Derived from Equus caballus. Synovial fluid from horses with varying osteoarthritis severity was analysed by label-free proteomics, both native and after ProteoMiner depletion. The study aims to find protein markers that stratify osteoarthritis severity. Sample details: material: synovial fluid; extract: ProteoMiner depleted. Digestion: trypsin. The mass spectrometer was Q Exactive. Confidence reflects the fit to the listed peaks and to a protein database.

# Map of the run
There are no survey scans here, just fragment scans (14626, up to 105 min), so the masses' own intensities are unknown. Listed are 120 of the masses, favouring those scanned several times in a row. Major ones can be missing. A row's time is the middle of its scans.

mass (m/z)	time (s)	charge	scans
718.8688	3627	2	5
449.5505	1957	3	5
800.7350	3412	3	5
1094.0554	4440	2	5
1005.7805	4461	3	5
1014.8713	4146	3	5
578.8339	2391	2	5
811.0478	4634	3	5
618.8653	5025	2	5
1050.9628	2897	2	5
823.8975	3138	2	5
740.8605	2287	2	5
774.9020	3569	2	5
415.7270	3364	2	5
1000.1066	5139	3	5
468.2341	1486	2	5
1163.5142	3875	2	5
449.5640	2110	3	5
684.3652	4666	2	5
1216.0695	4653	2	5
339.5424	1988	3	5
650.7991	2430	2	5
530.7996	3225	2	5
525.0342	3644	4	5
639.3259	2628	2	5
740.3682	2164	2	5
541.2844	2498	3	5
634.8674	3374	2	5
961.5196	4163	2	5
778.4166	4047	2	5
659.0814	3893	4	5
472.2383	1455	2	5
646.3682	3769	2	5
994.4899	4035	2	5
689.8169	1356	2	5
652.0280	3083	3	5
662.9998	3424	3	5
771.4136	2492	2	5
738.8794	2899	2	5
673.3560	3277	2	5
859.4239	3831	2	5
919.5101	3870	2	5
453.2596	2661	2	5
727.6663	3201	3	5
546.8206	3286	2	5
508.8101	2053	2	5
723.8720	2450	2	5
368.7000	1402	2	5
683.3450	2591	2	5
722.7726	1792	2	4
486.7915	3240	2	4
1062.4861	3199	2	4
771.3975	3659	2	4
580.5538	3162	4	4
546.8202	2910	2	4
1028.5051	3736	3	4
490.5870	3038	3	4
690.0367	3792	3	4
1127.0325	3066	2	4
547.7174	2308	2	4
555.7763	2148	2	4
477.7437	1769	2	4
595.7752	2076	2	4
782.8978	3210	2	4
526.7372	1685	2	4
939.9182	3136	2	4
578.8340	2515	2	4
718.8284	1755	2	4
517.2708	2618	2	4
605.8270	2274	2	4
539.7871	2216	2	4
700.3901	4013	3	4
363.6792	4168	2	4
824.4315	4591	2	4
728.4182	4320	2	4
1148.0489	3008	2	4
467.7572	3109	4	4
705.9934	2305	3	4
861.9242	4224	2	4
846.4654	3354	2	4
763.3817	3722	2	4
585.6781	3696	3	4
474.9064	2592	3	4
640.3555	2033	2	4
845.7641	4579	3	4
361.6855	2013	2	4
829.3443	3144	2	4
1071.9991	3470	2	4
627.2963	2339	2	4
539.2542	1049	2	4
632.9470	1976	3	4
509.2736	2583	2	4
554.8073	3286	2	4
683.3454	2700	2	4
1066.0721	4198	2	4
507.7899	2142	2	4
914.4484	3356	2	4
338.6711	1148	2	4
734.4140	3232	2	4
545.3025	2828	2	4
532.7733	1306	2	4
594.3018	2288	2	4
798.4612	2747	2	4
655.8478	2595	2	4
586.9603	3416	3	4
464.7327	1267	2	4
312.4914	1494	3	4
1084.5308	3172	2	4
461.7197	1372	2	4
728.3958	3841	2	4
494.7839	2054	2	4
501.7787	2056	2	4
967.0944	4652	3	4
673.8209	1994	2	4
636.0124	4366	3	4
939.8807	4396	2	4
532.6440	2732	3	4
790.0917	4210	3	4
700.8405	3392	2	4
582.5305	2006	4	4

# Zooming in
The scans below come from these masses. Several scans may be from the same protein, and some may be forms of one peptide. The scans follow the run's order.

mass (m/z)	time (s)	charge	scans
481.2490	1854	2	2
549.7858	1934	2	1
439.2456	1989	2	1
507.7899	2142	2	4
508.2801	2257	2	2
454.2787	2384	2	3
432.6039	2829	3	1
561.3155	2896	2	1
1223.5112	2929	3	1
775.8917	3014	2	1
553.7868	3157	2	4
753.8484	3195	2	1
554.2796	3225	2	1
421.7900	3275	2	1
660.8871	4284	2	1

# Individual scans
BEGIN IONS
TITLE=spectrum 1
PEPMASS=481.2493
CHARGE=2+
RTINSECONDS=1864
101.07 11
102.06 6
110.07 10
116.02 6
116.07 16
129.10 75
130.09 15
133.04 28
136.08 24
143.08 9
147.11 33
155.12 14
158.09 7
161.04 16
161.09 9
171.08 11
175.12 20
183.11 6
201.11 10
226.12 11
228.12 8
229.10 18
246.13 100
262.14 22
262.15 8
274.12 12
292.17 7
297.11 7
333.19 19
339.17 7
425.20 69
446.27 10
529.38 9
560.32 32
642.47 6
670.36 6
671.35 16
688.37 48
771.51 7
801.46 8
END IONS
Peak labels: 175.12 (y(1)), 262.15 (y(2)), 333.19 (y(3)), 446.27 (y(4)), 560.32 (y(5)), 688.37 (y(6)), 801.46 (y(7)), 274.12 (b(2)), 158.09 (y(1)-17), 670.36 (y(6)-18), 671.35 (y(6)-17), 133.04 (a(1)), 246.13 (a(2)), 101.07 (imm Q)
Ranked matches:
  C[+57.0215]LQNLASR, probability 0.99
Source protein: Apolipoprotein A-II (APOA2, P83704)

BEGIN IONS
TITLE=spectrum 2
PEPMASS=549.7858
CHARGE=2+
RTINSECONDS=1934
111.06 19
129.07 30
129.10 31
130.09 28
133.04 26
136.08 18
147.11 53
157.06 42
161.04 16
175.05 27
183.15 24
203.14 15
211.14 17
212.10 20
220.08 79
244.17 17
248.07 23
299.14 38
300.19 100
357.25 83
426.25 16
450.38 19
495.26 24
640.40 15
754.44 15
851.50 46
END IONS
Peak labels: 147.11 (y(1)), 357.25 (y(3)), 640.40 (y(6)), 754.44 (y(7)), 851.50 (y(8)), 426.25 (y(8)(2+)), 248.07 (b(2)), 129.10 (y(1)-18), 130.09 (y(1)-17), 133.04 (a(1)), 220.08 (a(2)), 183.15 (int(PI-28)), 211.14 (int(PI)), 212.10 (int(PN)), 299.14 (int(SPN)), 495.26 (int(PNSPV))
Ranked matches:
  C[+57.0215]SPNSPVPIK, probability 0.99
Source protein: Ig mu chain C region (IGHM, A0A3Q2H908)

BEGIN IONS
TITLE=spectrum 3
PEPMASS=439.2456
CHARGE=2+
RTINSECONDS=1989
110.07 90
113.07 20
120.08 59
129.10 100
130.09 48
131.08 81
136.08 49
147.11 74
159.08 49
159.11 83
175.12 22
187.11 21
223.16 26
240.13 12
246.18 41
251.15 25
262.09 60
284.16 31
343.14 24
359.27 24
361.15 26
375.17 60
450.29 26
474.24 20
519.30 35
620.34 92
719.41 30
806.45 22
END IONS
Peak labels: 147.11 (y(1)), 246.18 (y(2)), 359.27 (y(3)), 519.30 (y(4)), 620.34 (y(5)), 719.41 (y(6)), 806.45 (y(7)), 159.08 (b(2)), 129.10 (y(1)-18), 130.09 (y(1)-17), 240.13 (b(3)-18), 131.08 (a(2)), 159.11 (int(SV-28)), 187.11 (int(SV)), 262.09 (int(TC[+57.0215])), 343.14 (int(VTC[+57.0215]-18)), 361.15 (int(VTC[+57.0215])), 375.17 (int(TC[+57.0215]L)), 474.24 (int(VTC[+57.0215]L))
Ranked matches:
  ASVTC[+57.0215]LVK, probability 0.99
Source protein: Ig mu chain C region (IGHM, A0A3Q2H908)

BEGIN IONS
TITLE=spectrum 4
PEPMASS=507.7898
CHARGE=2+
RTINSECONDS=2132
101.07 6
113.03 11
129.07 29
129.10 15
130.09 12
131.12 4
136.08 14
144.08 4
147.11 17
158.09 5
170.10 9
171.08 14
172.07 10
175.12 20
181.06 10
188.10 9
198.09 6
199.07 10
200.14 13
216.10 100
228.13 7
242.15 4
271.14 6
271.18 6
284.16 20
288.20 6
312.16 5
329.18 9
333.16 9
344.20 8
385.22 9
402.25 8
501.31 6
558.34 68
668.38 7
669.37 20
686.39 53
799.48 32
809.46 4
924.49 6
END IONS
Peak labels: 175.12 (y(1)), 288.20 (y(2)), 402.25 (y(3)), 501.31 (y(4)), 558.34 (y(5)), 686.39 (y(6)), 799.48 (y(7)), 216.10 (b(2)), 329.18 (b(3)), 158.09 (y(1)-17), 271.18 (y(2)-17), 385.22 (y(3)-17), 669.37 (y(6)-17), 198.09 (b(2)-18), 199.07 (b(2)-17), 312.16 (b(3)-17), 188.10 (a(2)), 200.14 (int(NI-28)), 228.13 (int(NI)), 242.15 (int(IQ)), 271.14 (int(GVN)), 101.07 (imm Q)
Ranked matches:
  TNIQGVNLR, probability 0.99
Source protein: C4a anaphylatoxin (LOC100059239, A0A9L0R7H5)

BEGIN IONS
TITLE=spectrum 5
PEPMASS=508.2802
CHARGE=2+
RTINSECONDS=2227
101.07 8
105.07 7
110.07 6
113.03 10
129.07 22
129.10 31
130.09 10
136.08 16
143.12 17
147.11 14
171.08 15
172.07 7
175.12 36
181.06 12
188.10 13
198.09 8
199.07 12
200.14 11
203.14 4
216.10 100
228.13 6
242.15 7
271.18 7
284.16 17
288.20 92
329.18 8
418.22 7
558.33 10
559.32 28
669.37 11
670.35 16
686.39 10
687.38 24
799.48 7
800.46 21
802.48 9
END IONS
Relative to scan 4, the neutral mass is about 0.98 Da heavier. The peaks in common include scan 4's b(2), b(3), y(1) and y(2). Shifted by that mass: scan 4's y(5) to 559.32, y(6) to 687.38, y(7) to 800.46.
Peak labels: 175.12 (y(1)), 288.20 (y(2)), 559.32 (y(5)), 687.38 (y(6)), 800.46 (y(7)), 216.10 (b(2)), 329.18 (b(3)), 271.18 (y(2)-17), 670.35 (y(6)-17), 198.09 (b(2)-18), 199.07 (b(2)-17), 188.10 (a(2)), 200.14 (int(NI-28)), 228.13 (int(NI)), 242.15 (int(IQ)), 101.07 (imm Q)
Ranked matches:
  TNIQGVN[+0.9840]LR, probability 0.99
Source protein: C4a anaphylatoxin (LOC100059239, A0A9L0R7H5)

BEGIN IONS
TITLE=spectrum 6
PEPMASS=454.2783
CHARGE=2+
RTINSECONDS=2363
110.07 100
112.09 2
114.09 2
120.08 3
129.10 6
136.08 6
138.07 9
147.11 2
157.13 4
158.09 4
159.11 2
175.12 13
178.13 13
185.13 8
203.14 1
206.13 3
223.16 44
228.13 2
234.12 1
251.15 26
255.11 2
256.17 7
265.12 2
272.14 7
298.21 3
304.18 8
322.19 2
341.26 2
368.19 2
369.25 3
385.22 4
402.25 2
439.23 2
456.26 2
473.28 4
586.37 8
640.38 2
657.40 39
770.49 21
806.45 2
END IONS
Peak labels: 175.12 (y(1)), 586.37 (y(5)), 657.40 (y(6)), 770.49 (y(7)), 251.15 (b(2)), 322.19 (b(3)), 158.09 (y(1)-17), 640.38 (y(6)-17), 304.18 (b(3)-18), 223.16 (a(2)), 157.13 (int(LA-28)), 185.13 (int(LA)), 110.07 (imm H), 112.09 (imm R-17)
Ranked matches:
  HLAQGLIR, probability 0.98
Source protein: DM domain-containing protein (A0A3Q2H1G8)

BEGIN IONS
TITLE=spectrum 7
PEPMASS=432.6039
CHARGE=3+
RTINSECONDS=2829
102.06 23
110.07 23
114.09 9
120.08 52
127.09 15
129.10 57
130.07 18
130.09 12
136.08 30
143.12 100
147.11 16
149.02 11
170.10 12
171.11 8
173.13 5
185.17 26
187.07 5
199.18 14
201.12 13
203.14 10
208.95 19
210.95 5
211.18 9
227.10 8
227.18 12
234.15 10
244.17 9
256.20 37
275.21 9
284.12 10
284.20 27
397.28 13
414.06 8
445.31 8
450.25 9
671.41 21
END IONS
Peak labels: 147.11 (y(1)), 275.21 (y(2)), 445.31 (y(4)), 671.41 (y(6)), 171.11 (b(1)), 284.20 (b(2)), 397.28 (b(3)), 129.10 (y(1)-18), 130.09 (y(1)-17), 143.12 (a(1)), 256.20 (a(2)), 284.12 (int(PEG)), 102.06 (imm E)
Ranked matches:
  [+57.0215]-LLLVEPEGIKK, probability 0.85
Source protein: Alpha-2-macroglobulin (A2M, F6QAD8)

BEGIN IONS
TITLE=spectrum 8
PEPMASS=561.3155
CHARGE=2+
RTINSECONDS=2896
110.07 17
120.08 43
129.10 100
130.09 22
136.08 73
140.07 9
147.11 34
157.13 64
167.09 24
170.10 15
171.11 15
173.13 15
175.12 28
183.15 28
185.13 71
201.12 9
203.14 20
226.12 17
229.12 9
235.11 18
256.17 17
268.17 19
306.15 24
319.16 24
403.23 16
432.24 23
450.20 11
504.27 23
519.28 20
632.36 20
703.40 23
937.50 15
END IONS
Peak labels: 147.11 (y(1)), 319.16 (y(3)), 432.24 (y(4)), 519.28 (y(5)), 632.36 (y(6)), 703.40 (y(7)), 937.50 (y(9)), 185.13 (b(2)), 256.17 (b(3)), 129.10 (y(1)-18), 130.09 (y(1)-17), 157.13 (a(2)), 171.11 (int(LG)), 173.13 (int(LS-28)), 201.12 (int(LS)), 235.11 (int(AY)), 306.15 (int(AAY)), 136.08 (imm Y)
Ranked matches:
  IAAYALSLGDK, probability 0.99
Source protein: Complement C5 (C5, A0A9L0RMF3)

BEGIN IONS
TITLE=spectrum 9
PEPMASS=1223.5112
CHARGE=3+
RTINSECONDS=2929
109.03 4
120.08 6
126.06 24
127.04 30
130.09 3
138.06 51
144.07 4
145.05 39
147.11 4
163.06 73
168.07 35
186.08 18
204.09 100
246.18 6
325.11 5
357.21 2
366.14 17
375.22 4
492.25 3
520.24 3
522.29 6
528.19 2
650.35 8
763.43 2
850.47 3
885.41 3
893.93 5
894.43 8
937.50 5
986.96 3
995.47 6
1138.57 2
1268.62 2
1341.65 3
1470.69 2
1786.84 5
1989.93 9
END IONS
Peak labels: 147.11 (y(1)), 246.18 (y(2)), 375.22 (y(3)), 522.29 (y(4)), 650.35 (y(5)), 763.43 (y(6)), 850.47 (y(7)), 937.50 (y(8)), 1138.57 (y(10)), 520.24 (b(5)), 130.09 (y(1)-17), 357.21 (y(3)-18), 492.25 (a(5)), 138.06 (HexNAc fragment oxonium), 144.07 (HexNAc fragment oxonium), 168.07 (HexNAc-2H2O oxonium), 186.08 (HexNAc-H2O oxonium), 204.09 (HexNAc oxonium), 366.14 (HexHexNAc oxonium), 528.19 (Hex2HexNAc oxonium), 893.93 (Y0(2+)), 995.47 (Y1(2+)), 1786.84 (Y0), 1989.93 (Y1), 120.08 (imm F), 894.43 (Y0(2+) M+1)
Ranked matches:
  FSDGLESNSSIQFEVK with an N-glycan of about 1882 Da, composition not settled, probability 0.90
Source protein: C4a anaphylatoxin (LOC100059239, A0A9L0R7H5)

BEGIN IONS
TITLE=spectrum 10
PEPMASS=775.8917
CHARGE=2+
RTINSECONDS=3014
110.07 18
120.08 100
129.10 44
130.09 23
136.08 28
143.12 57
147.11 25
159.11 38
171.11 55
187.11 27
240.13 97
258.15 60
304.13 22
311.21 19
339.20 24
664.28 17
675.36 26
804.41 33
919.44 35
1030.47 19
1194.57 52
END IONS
Peak labels: 147.11 (y(1)), 675.36 (y(6)), 804.41 (y(7)), 919.44 (y(8)), 1194.57 (y(10)), 171.11 (b(2)), 258.15 (b(3)), 129.10 (y(1)-18), 130.09 (y(1)-17), 1030.47 (y(9)-17), 240.13 (b(3)-18), 339.20 (b(4)-18), 143.12 (a(2)), 159.11 (int(SV-28)), 187.11 (int(SV)), 120.08 (imm F)
Ranked matches:
  GLSVFQDEGTQELK, probability 0.99
Source protein: C4a anaphylatoxin (LOC100059239, A0A9L0R7H5)

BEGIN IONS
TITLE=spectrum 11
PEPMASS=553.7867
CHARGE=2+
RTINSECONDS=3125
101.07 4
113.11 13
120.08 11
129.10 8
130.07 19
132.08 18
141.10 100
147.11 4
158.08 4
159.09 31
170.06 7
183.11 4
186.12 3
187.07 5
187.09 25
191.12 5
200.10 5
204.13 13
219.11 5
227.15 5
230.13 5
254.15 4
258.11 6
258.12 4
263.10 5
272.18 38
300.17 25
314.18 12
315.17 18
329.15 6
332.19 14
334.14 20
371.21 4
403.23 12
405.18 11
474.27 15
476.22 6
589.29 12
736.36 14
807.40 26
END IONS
Peak labels: 147.11 (y(1)), 204.13 (y(2)), 332.19 (y(3)), 403.23 (y(4)), 474.27 (y(5)), 589.29 (y(6)), 736.36 (y(7)), 807.40 (y(8)), 300.17 (b(2)), 371.21 (b(3)), 129.10 (y(1)-18), 186.12 (y(2)-18), 314.18 (y(3)-18), 315.17 (y(3)-17), 272.18 (a(2)), 187.07 (int(DA)), 191.12 (int(AF-28)), 200.10 (int(AQ)), 219.11 (int(AF)), 230.13 (int(WA-28)), 258.11 (int(DAA)), 258.12 (int(WA)), 263.10 (int(FD)), 334.14 (int(AFD)), 405.18 (int(AFDA)), 101.07 (imm Q), 120.08 (imm F), 159.09 (imm W)
Ranked matches:
  LWAFDAAQGK, probability 0.99
Source protein: Protein AMBP (AMBP, A0A5F5PEG5)

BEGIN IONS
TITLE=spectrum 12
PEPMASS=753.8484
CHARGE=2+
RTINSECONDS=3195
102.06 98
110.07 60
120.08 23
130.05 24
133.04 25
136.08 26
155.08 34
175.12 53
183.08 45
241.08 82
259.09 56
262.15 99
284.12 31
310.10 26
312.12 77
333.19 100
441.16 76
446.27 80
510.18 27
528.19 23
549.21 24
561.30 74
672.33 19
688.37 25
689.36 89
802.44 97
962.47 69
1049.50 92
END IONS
Relative to scan 1, this peptide measures about 545.20 Da heavier. Shared peaks include that scan's y(1), y(2), y(3) and y(4).
Peak labels: 175.12 (y(1)), 262.15 (y(2)), 333.19 (y(3)), 446.27 (y(4)), 561.30 (y(5)), 689.36 (y(6)), 802.44 (y(7)), 962.47 (y(8)), 1049.50 (y(9)), 672.33 (y(6)-17), 183.08 (b(2)-17), 312.12 (b(3)-17), 441.16 (b(4)-17), 528.19 (b(5)-17), 241.08 (int(EE-18)), 259.09 (int(EE)), 102.06 (imm E), 133.04 (imm C(cam))
Ranked matches:
  QAEESC[+57.0215]LQN[+0.9840]LASR, probability 0.99
Source protein: Apolipoprotein A-II (APOA2, P83704)

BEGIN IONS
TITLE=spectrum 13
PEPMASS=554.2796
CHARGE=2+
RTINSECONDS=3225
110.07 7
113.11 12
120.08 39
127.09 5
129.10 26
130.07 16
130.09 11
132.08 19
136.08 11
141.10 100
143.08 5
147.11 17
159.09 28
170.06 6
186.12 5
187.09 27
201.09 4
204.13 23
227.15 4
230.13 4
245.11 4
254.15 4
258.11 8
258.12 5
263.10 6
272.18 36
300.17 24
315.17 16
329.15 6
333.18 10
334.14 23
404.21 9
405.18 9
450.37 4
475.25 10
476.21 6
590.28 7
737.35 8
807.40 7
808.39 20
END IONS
Against scan 11, the neutral mass is about 0.99 Da heavier. The peaks in common include that scan's b(2), y(1) and y(2). Shifted by that mass: that scan's y(3) to 333.18, y(4) to 404.21, y(5) to 475.25, y(6) to 590.28, y(7) to 737.35.
Peak labels: 147.11 (y(1)), 204.13 (y(2)), 333.18 (y(3)), 404.21 (y(4)), 475.25 (y(5)), 590.28 (y(6)), 737.35 (y(7)), 808.39 (y(8)), 300.17 (b(2)), 129.10 (y(1)-18), 130.09 (y(1)-17), 186.12 (y(2)-18), 315.17 (y(3)-18), 272.18 (a(2)), 143.08 (int(AA)), 201.09 (int(AQ[+0.9840])), 230.13 (int(WA-28)), 258.11 (int(DAA)), 258.12 (int(WA)), 263.10 (int(FD)), 329.15 (int(AAQ[+0.9840]G)), 334.14 (int(AFD)), 405.18 (int(AFDA)), 120.08 (imm F), 159.09 (imm W)
Ranked matches:
  LWAFDAAQ[+0.9840]GK, probability 0.98
Source protein: Protein AMBP (AMBP, A0A5F5PEG5)

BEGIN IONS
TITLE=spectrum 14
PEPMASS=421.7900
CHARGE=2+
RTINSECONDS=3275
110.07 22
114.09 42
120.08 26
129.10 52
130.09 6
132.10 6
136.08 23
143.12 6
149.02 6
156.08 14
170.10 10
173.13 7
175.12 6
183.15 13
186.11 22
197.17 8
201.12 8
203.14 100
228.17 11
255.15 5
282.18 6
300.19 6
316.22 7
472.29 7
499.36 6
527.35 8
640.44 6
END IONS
Peak labels: 132.10 (y(1)), 203.14 (y(2)), 316.22 (y(3)), 201.12 (b(2)), 300.19 (b(3)), 527.35 (b(5)), 640.44 (b(6)), 114.09 (y(1)-18), 282.18 (b(3)-18), 173.13 (a(2)), 499.36 (a(5))
Ranked matches:
  VTVKVIAI, probability 0.98
Source protein: Protein unc-13 homolog C (UNC13C, A0A9L0S1V2)

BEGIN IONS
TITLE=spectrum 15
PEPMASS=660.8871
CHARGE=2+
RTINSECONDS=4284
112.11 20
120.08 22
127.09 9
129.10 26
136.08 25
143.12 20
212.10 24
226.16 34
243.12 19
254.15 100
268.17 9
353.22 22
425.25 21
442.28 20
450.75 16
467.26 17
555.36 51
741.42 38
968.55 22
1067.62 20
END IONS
Peak labels: 442.28 (y(4)), 555.36 (y(5)), 741.42 (y(7)), 968.55 (y(9)), 1067.62 (y(10)), 254.15 (b(2)), 353.22 (b(3)), 467.26 (b(4)), 425.25 (y(4)-17), 112.11 (a(1)), 226.16 (a(2)), 268.17 (int(LPG))
Ranked matches:
  [+26.0157]-LNVNIADLPGLR, probability 0.90
Source protein: C4a anaphylatoxin (LOC100059239, A0A9L0R7H5)

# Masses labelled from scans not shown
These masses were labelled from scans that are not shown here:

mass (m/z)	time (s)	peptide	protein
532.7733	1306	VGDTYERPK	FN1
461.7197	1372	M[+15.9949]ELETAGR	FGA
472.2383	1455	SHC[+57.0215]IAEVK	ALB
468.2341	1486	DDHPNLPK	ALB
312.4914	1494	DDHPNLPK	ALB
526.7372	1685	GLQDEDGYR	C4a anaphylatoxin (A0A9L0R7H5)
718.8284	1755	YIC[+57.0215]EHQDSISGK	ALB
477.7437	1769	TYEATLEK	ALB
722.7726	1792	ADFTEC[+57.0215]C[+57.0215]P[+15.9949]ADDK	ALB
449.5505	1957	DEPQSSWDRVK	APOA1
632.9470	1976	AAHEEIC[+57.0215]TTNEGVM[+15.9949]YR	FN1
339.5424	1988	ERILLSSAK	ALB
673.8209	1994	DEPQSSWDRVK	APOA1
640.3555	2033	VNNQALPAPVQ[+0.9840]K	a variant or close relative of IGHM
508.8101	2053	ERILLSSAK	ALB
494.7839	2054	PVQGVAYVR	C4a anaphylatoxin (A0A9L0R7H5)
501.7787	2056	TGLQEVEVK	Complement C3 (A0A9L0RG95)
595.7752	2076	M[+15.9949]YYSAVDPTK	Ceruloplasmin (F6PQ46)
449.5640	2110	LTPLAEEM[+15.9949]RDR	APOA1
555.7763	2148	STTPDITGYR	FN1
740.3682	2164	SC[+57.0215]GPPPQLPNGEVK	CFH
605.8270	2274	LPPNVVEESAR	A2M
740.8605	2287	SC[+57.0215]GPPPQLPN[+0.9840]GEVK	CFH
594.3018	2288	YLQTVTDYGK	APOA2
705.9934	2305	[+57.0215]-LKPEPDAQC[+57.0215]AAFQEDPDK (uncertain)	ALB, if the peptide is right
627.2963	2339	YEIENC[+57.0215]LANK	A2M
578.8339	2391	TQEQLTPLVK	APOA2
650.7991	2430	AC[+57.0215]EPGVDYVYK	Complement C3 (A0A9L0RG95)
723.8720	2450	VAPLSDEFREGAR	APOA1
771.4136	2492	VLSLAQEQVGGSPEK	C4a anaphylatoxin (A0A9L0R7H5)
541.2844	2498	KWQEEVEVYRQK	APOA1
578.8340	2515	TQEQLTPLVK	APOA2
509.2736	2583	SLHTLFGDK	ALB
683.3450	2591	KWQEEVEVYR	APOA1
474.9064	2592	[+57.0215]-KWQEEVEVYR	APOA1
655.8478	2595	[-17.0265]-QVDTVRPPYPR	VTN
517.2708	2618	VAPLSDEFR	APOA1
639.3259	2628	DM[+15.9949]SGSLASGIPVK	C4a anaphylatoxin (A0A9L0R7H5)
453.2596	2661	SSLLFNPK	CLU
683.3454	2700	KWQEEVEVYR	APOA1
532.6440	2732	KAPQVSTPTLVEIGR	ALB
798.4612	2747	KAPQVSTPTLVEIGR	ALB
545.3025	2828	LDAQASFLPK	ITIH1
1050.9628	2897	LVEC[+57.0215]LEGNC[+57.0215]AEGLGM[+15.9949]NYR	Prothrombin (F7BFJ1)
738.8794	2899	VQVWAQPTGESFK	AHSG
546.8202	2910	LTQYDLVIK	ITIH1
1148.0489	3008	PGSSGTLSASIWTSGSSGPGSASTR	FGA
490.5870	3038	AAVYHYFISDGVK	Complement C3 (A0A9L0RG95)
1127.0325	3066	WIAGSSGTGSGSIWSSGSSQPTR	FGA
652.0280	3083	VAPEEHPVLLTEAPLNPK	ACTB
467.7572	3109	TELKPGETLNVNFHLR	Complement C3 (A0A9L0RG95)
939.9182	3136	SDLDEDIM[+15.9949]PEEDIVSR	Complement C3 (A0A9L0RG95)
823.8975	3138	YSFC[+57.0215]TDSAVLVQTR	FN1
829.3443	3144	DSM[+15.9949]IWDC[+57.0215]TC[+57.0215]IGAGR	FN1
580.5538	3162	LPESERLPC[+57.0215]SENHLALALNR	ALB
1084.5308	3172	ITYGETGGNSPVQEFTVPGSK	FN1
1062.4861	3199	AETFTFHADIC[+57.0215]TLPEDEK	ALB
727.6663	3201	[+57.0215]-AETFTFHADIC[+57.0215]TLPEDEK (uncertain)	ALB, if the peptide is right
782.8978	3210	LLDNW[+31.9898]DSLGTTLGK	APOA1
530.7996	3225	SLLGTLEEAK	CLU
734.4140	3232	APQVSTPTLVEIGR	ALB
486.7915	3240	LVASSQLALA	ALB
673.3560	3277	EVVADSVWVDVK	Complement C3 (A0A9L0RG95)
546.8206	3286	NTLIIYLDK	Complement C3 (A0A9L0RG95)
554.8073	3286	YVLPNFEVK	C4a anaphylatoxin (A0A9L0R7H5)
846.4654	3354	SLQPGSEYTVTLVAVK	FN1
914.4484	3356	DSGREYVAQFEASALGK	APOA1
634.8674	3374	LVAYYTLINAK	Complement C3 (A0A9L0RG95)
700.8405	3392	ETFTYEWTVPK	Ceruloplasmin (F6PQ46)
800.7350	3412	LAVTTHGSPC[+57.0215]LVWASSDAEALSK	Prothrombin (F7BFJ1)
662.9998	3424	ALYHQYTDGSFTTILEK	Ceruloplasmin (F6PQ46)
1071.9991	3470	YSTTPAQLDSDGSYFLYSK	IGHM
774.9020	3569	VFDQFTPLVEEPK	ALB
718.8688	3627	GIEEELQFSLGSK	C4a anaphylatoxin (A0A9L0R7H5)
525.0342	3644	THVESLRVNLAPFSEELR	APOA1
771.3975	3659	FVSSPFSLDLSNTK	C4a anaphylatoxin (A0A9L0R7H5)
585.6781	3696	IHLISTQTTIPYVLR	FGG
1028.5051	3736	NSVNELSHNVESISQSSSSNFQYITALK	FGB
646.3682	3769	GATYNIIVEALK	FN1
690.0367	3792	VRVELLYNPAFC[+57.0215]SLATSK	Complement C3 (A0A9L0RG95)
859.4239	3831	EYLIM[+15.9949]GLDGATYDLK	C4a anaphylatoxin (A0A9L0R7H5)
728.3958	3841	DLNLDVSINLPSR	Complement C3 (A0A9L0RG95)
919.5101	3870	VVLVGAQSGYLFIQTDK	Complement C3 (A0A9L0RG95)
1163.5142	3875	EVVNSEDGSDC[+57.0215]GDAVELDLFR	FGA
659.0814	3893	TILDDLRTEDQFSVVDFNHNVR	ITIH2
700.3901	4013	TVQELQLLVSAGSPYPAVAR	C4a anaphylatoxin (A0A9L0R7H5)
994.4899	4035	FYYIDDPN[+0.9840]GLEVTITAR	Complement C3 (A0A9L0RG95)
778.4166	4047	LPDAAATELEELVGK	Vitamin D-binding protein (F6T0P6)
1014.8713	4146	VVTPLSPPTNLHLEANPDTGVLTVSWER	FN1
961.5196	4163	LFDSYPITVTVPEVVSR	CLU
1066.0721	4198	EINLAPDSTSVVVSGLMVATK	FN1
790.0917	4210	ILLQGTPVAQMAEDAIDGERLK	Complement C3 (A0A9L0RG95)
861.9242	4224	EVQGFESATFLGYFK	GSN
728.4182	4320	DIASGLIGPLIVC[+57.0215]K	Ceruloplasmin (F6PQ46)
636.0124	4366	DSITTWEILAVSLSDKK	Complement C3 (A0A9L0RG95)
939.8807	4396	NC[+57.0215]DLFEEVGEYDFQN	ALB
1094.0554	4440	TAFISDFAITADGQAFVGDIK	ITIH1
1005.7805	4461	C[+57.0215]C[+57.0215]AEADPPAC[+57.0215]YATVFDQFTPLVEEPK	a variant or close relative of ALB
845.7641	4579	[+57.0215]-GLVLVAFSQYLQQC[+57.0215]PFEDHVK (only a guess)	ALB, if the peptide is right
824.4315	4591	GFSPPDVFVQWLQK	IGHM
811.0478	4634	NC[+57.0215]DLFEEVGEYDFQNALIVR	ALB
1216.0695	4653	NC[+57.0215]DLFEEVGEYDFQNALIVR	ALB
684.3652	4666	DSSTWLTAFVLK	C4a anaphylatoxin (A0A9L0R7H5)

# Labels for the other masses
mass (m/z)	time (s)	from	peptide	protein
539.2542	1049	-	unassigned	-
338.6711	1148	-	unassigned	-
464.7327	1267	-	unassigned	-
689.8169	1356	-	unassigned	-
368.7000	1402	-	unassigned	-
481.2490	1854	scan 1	C[+57.0215]LQNLASR	APOA2
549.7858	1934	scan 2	C[+57.0215]SPNSPVPIK	IGHM
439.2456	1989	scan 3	ASVTC[+57.0215]LVK	IGHM
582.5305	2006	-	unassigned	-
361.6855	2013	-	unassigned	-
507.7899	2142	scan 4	TNIQGVNLR	C4a anaphylatoxin (A0A9L0R7H5)
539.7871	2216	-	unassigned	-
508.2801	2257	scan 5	TNIQGVN[+0.9840]LR	C4a anaphylatoxin (A0A9L0R7H5)
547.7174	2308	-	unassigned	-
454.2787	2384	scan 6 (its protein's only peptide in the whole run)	HLAQGLIR	DM domain-containing protein (A0A3Q2H1G8) (rests on one peptide)
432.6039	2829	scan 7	[+57.0215]-LLLVEPEGIKK	A2M
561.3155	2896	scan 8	IAAYALSLGDK	Complement C5 (A0A9L0RMF3)
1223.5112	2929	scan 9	FSDGLESNSSIQFEVK carrying about 1882 Da of N-glycan of unsettled composition	C4a anaphylatoxin (A0A9L0R7H5)
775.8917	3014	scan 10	GLSVFQDEGTQELK	C4a anaphylatoxin (A0A9L0R7H5)
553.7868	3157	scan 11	LWAFDAAQGK	AMBP
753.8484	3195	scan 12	QAEESC[+57.0215]LQN[+0.9840]LASR	APOA2
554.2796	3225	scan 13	LWAFDAAQ[+0.9840]GK	AMBP
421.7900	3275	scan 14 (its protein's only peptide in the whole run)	VTVKVIAI	UNC13C (rests on one peptide)
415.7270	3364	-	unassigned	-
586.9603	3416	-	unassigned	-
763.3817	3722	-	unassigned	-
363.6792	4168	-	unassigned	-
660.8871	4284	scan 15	[+26.0157]-LNVNIADLPGLR	C4a anaphylatoxin (A0A9L0R7H5)
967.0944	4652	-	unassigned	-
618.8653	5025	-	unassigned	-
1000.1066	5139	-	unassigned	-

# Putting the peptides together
- Scans 1 and 12: 2 peptides of Apolipoprotein A-II (APOA2, P83704). These scans cover residues 1-13 of its 76 residues.
- Scans 2 and 3: 2 peptides of Ig mu chain C region (IGHM, A0A3Q2H908). These scans cover residues 341-350 and 474-481 of its 601 residues.
- Scans 4, 5, 9, 10 and 15: 4 peptides of C4a anaphylatoxin (LOC100059239, A0A9L0R7H5). These scans cover residues 125-133, 219-234, 326-337 and 1152-1165 of its 1744 residues.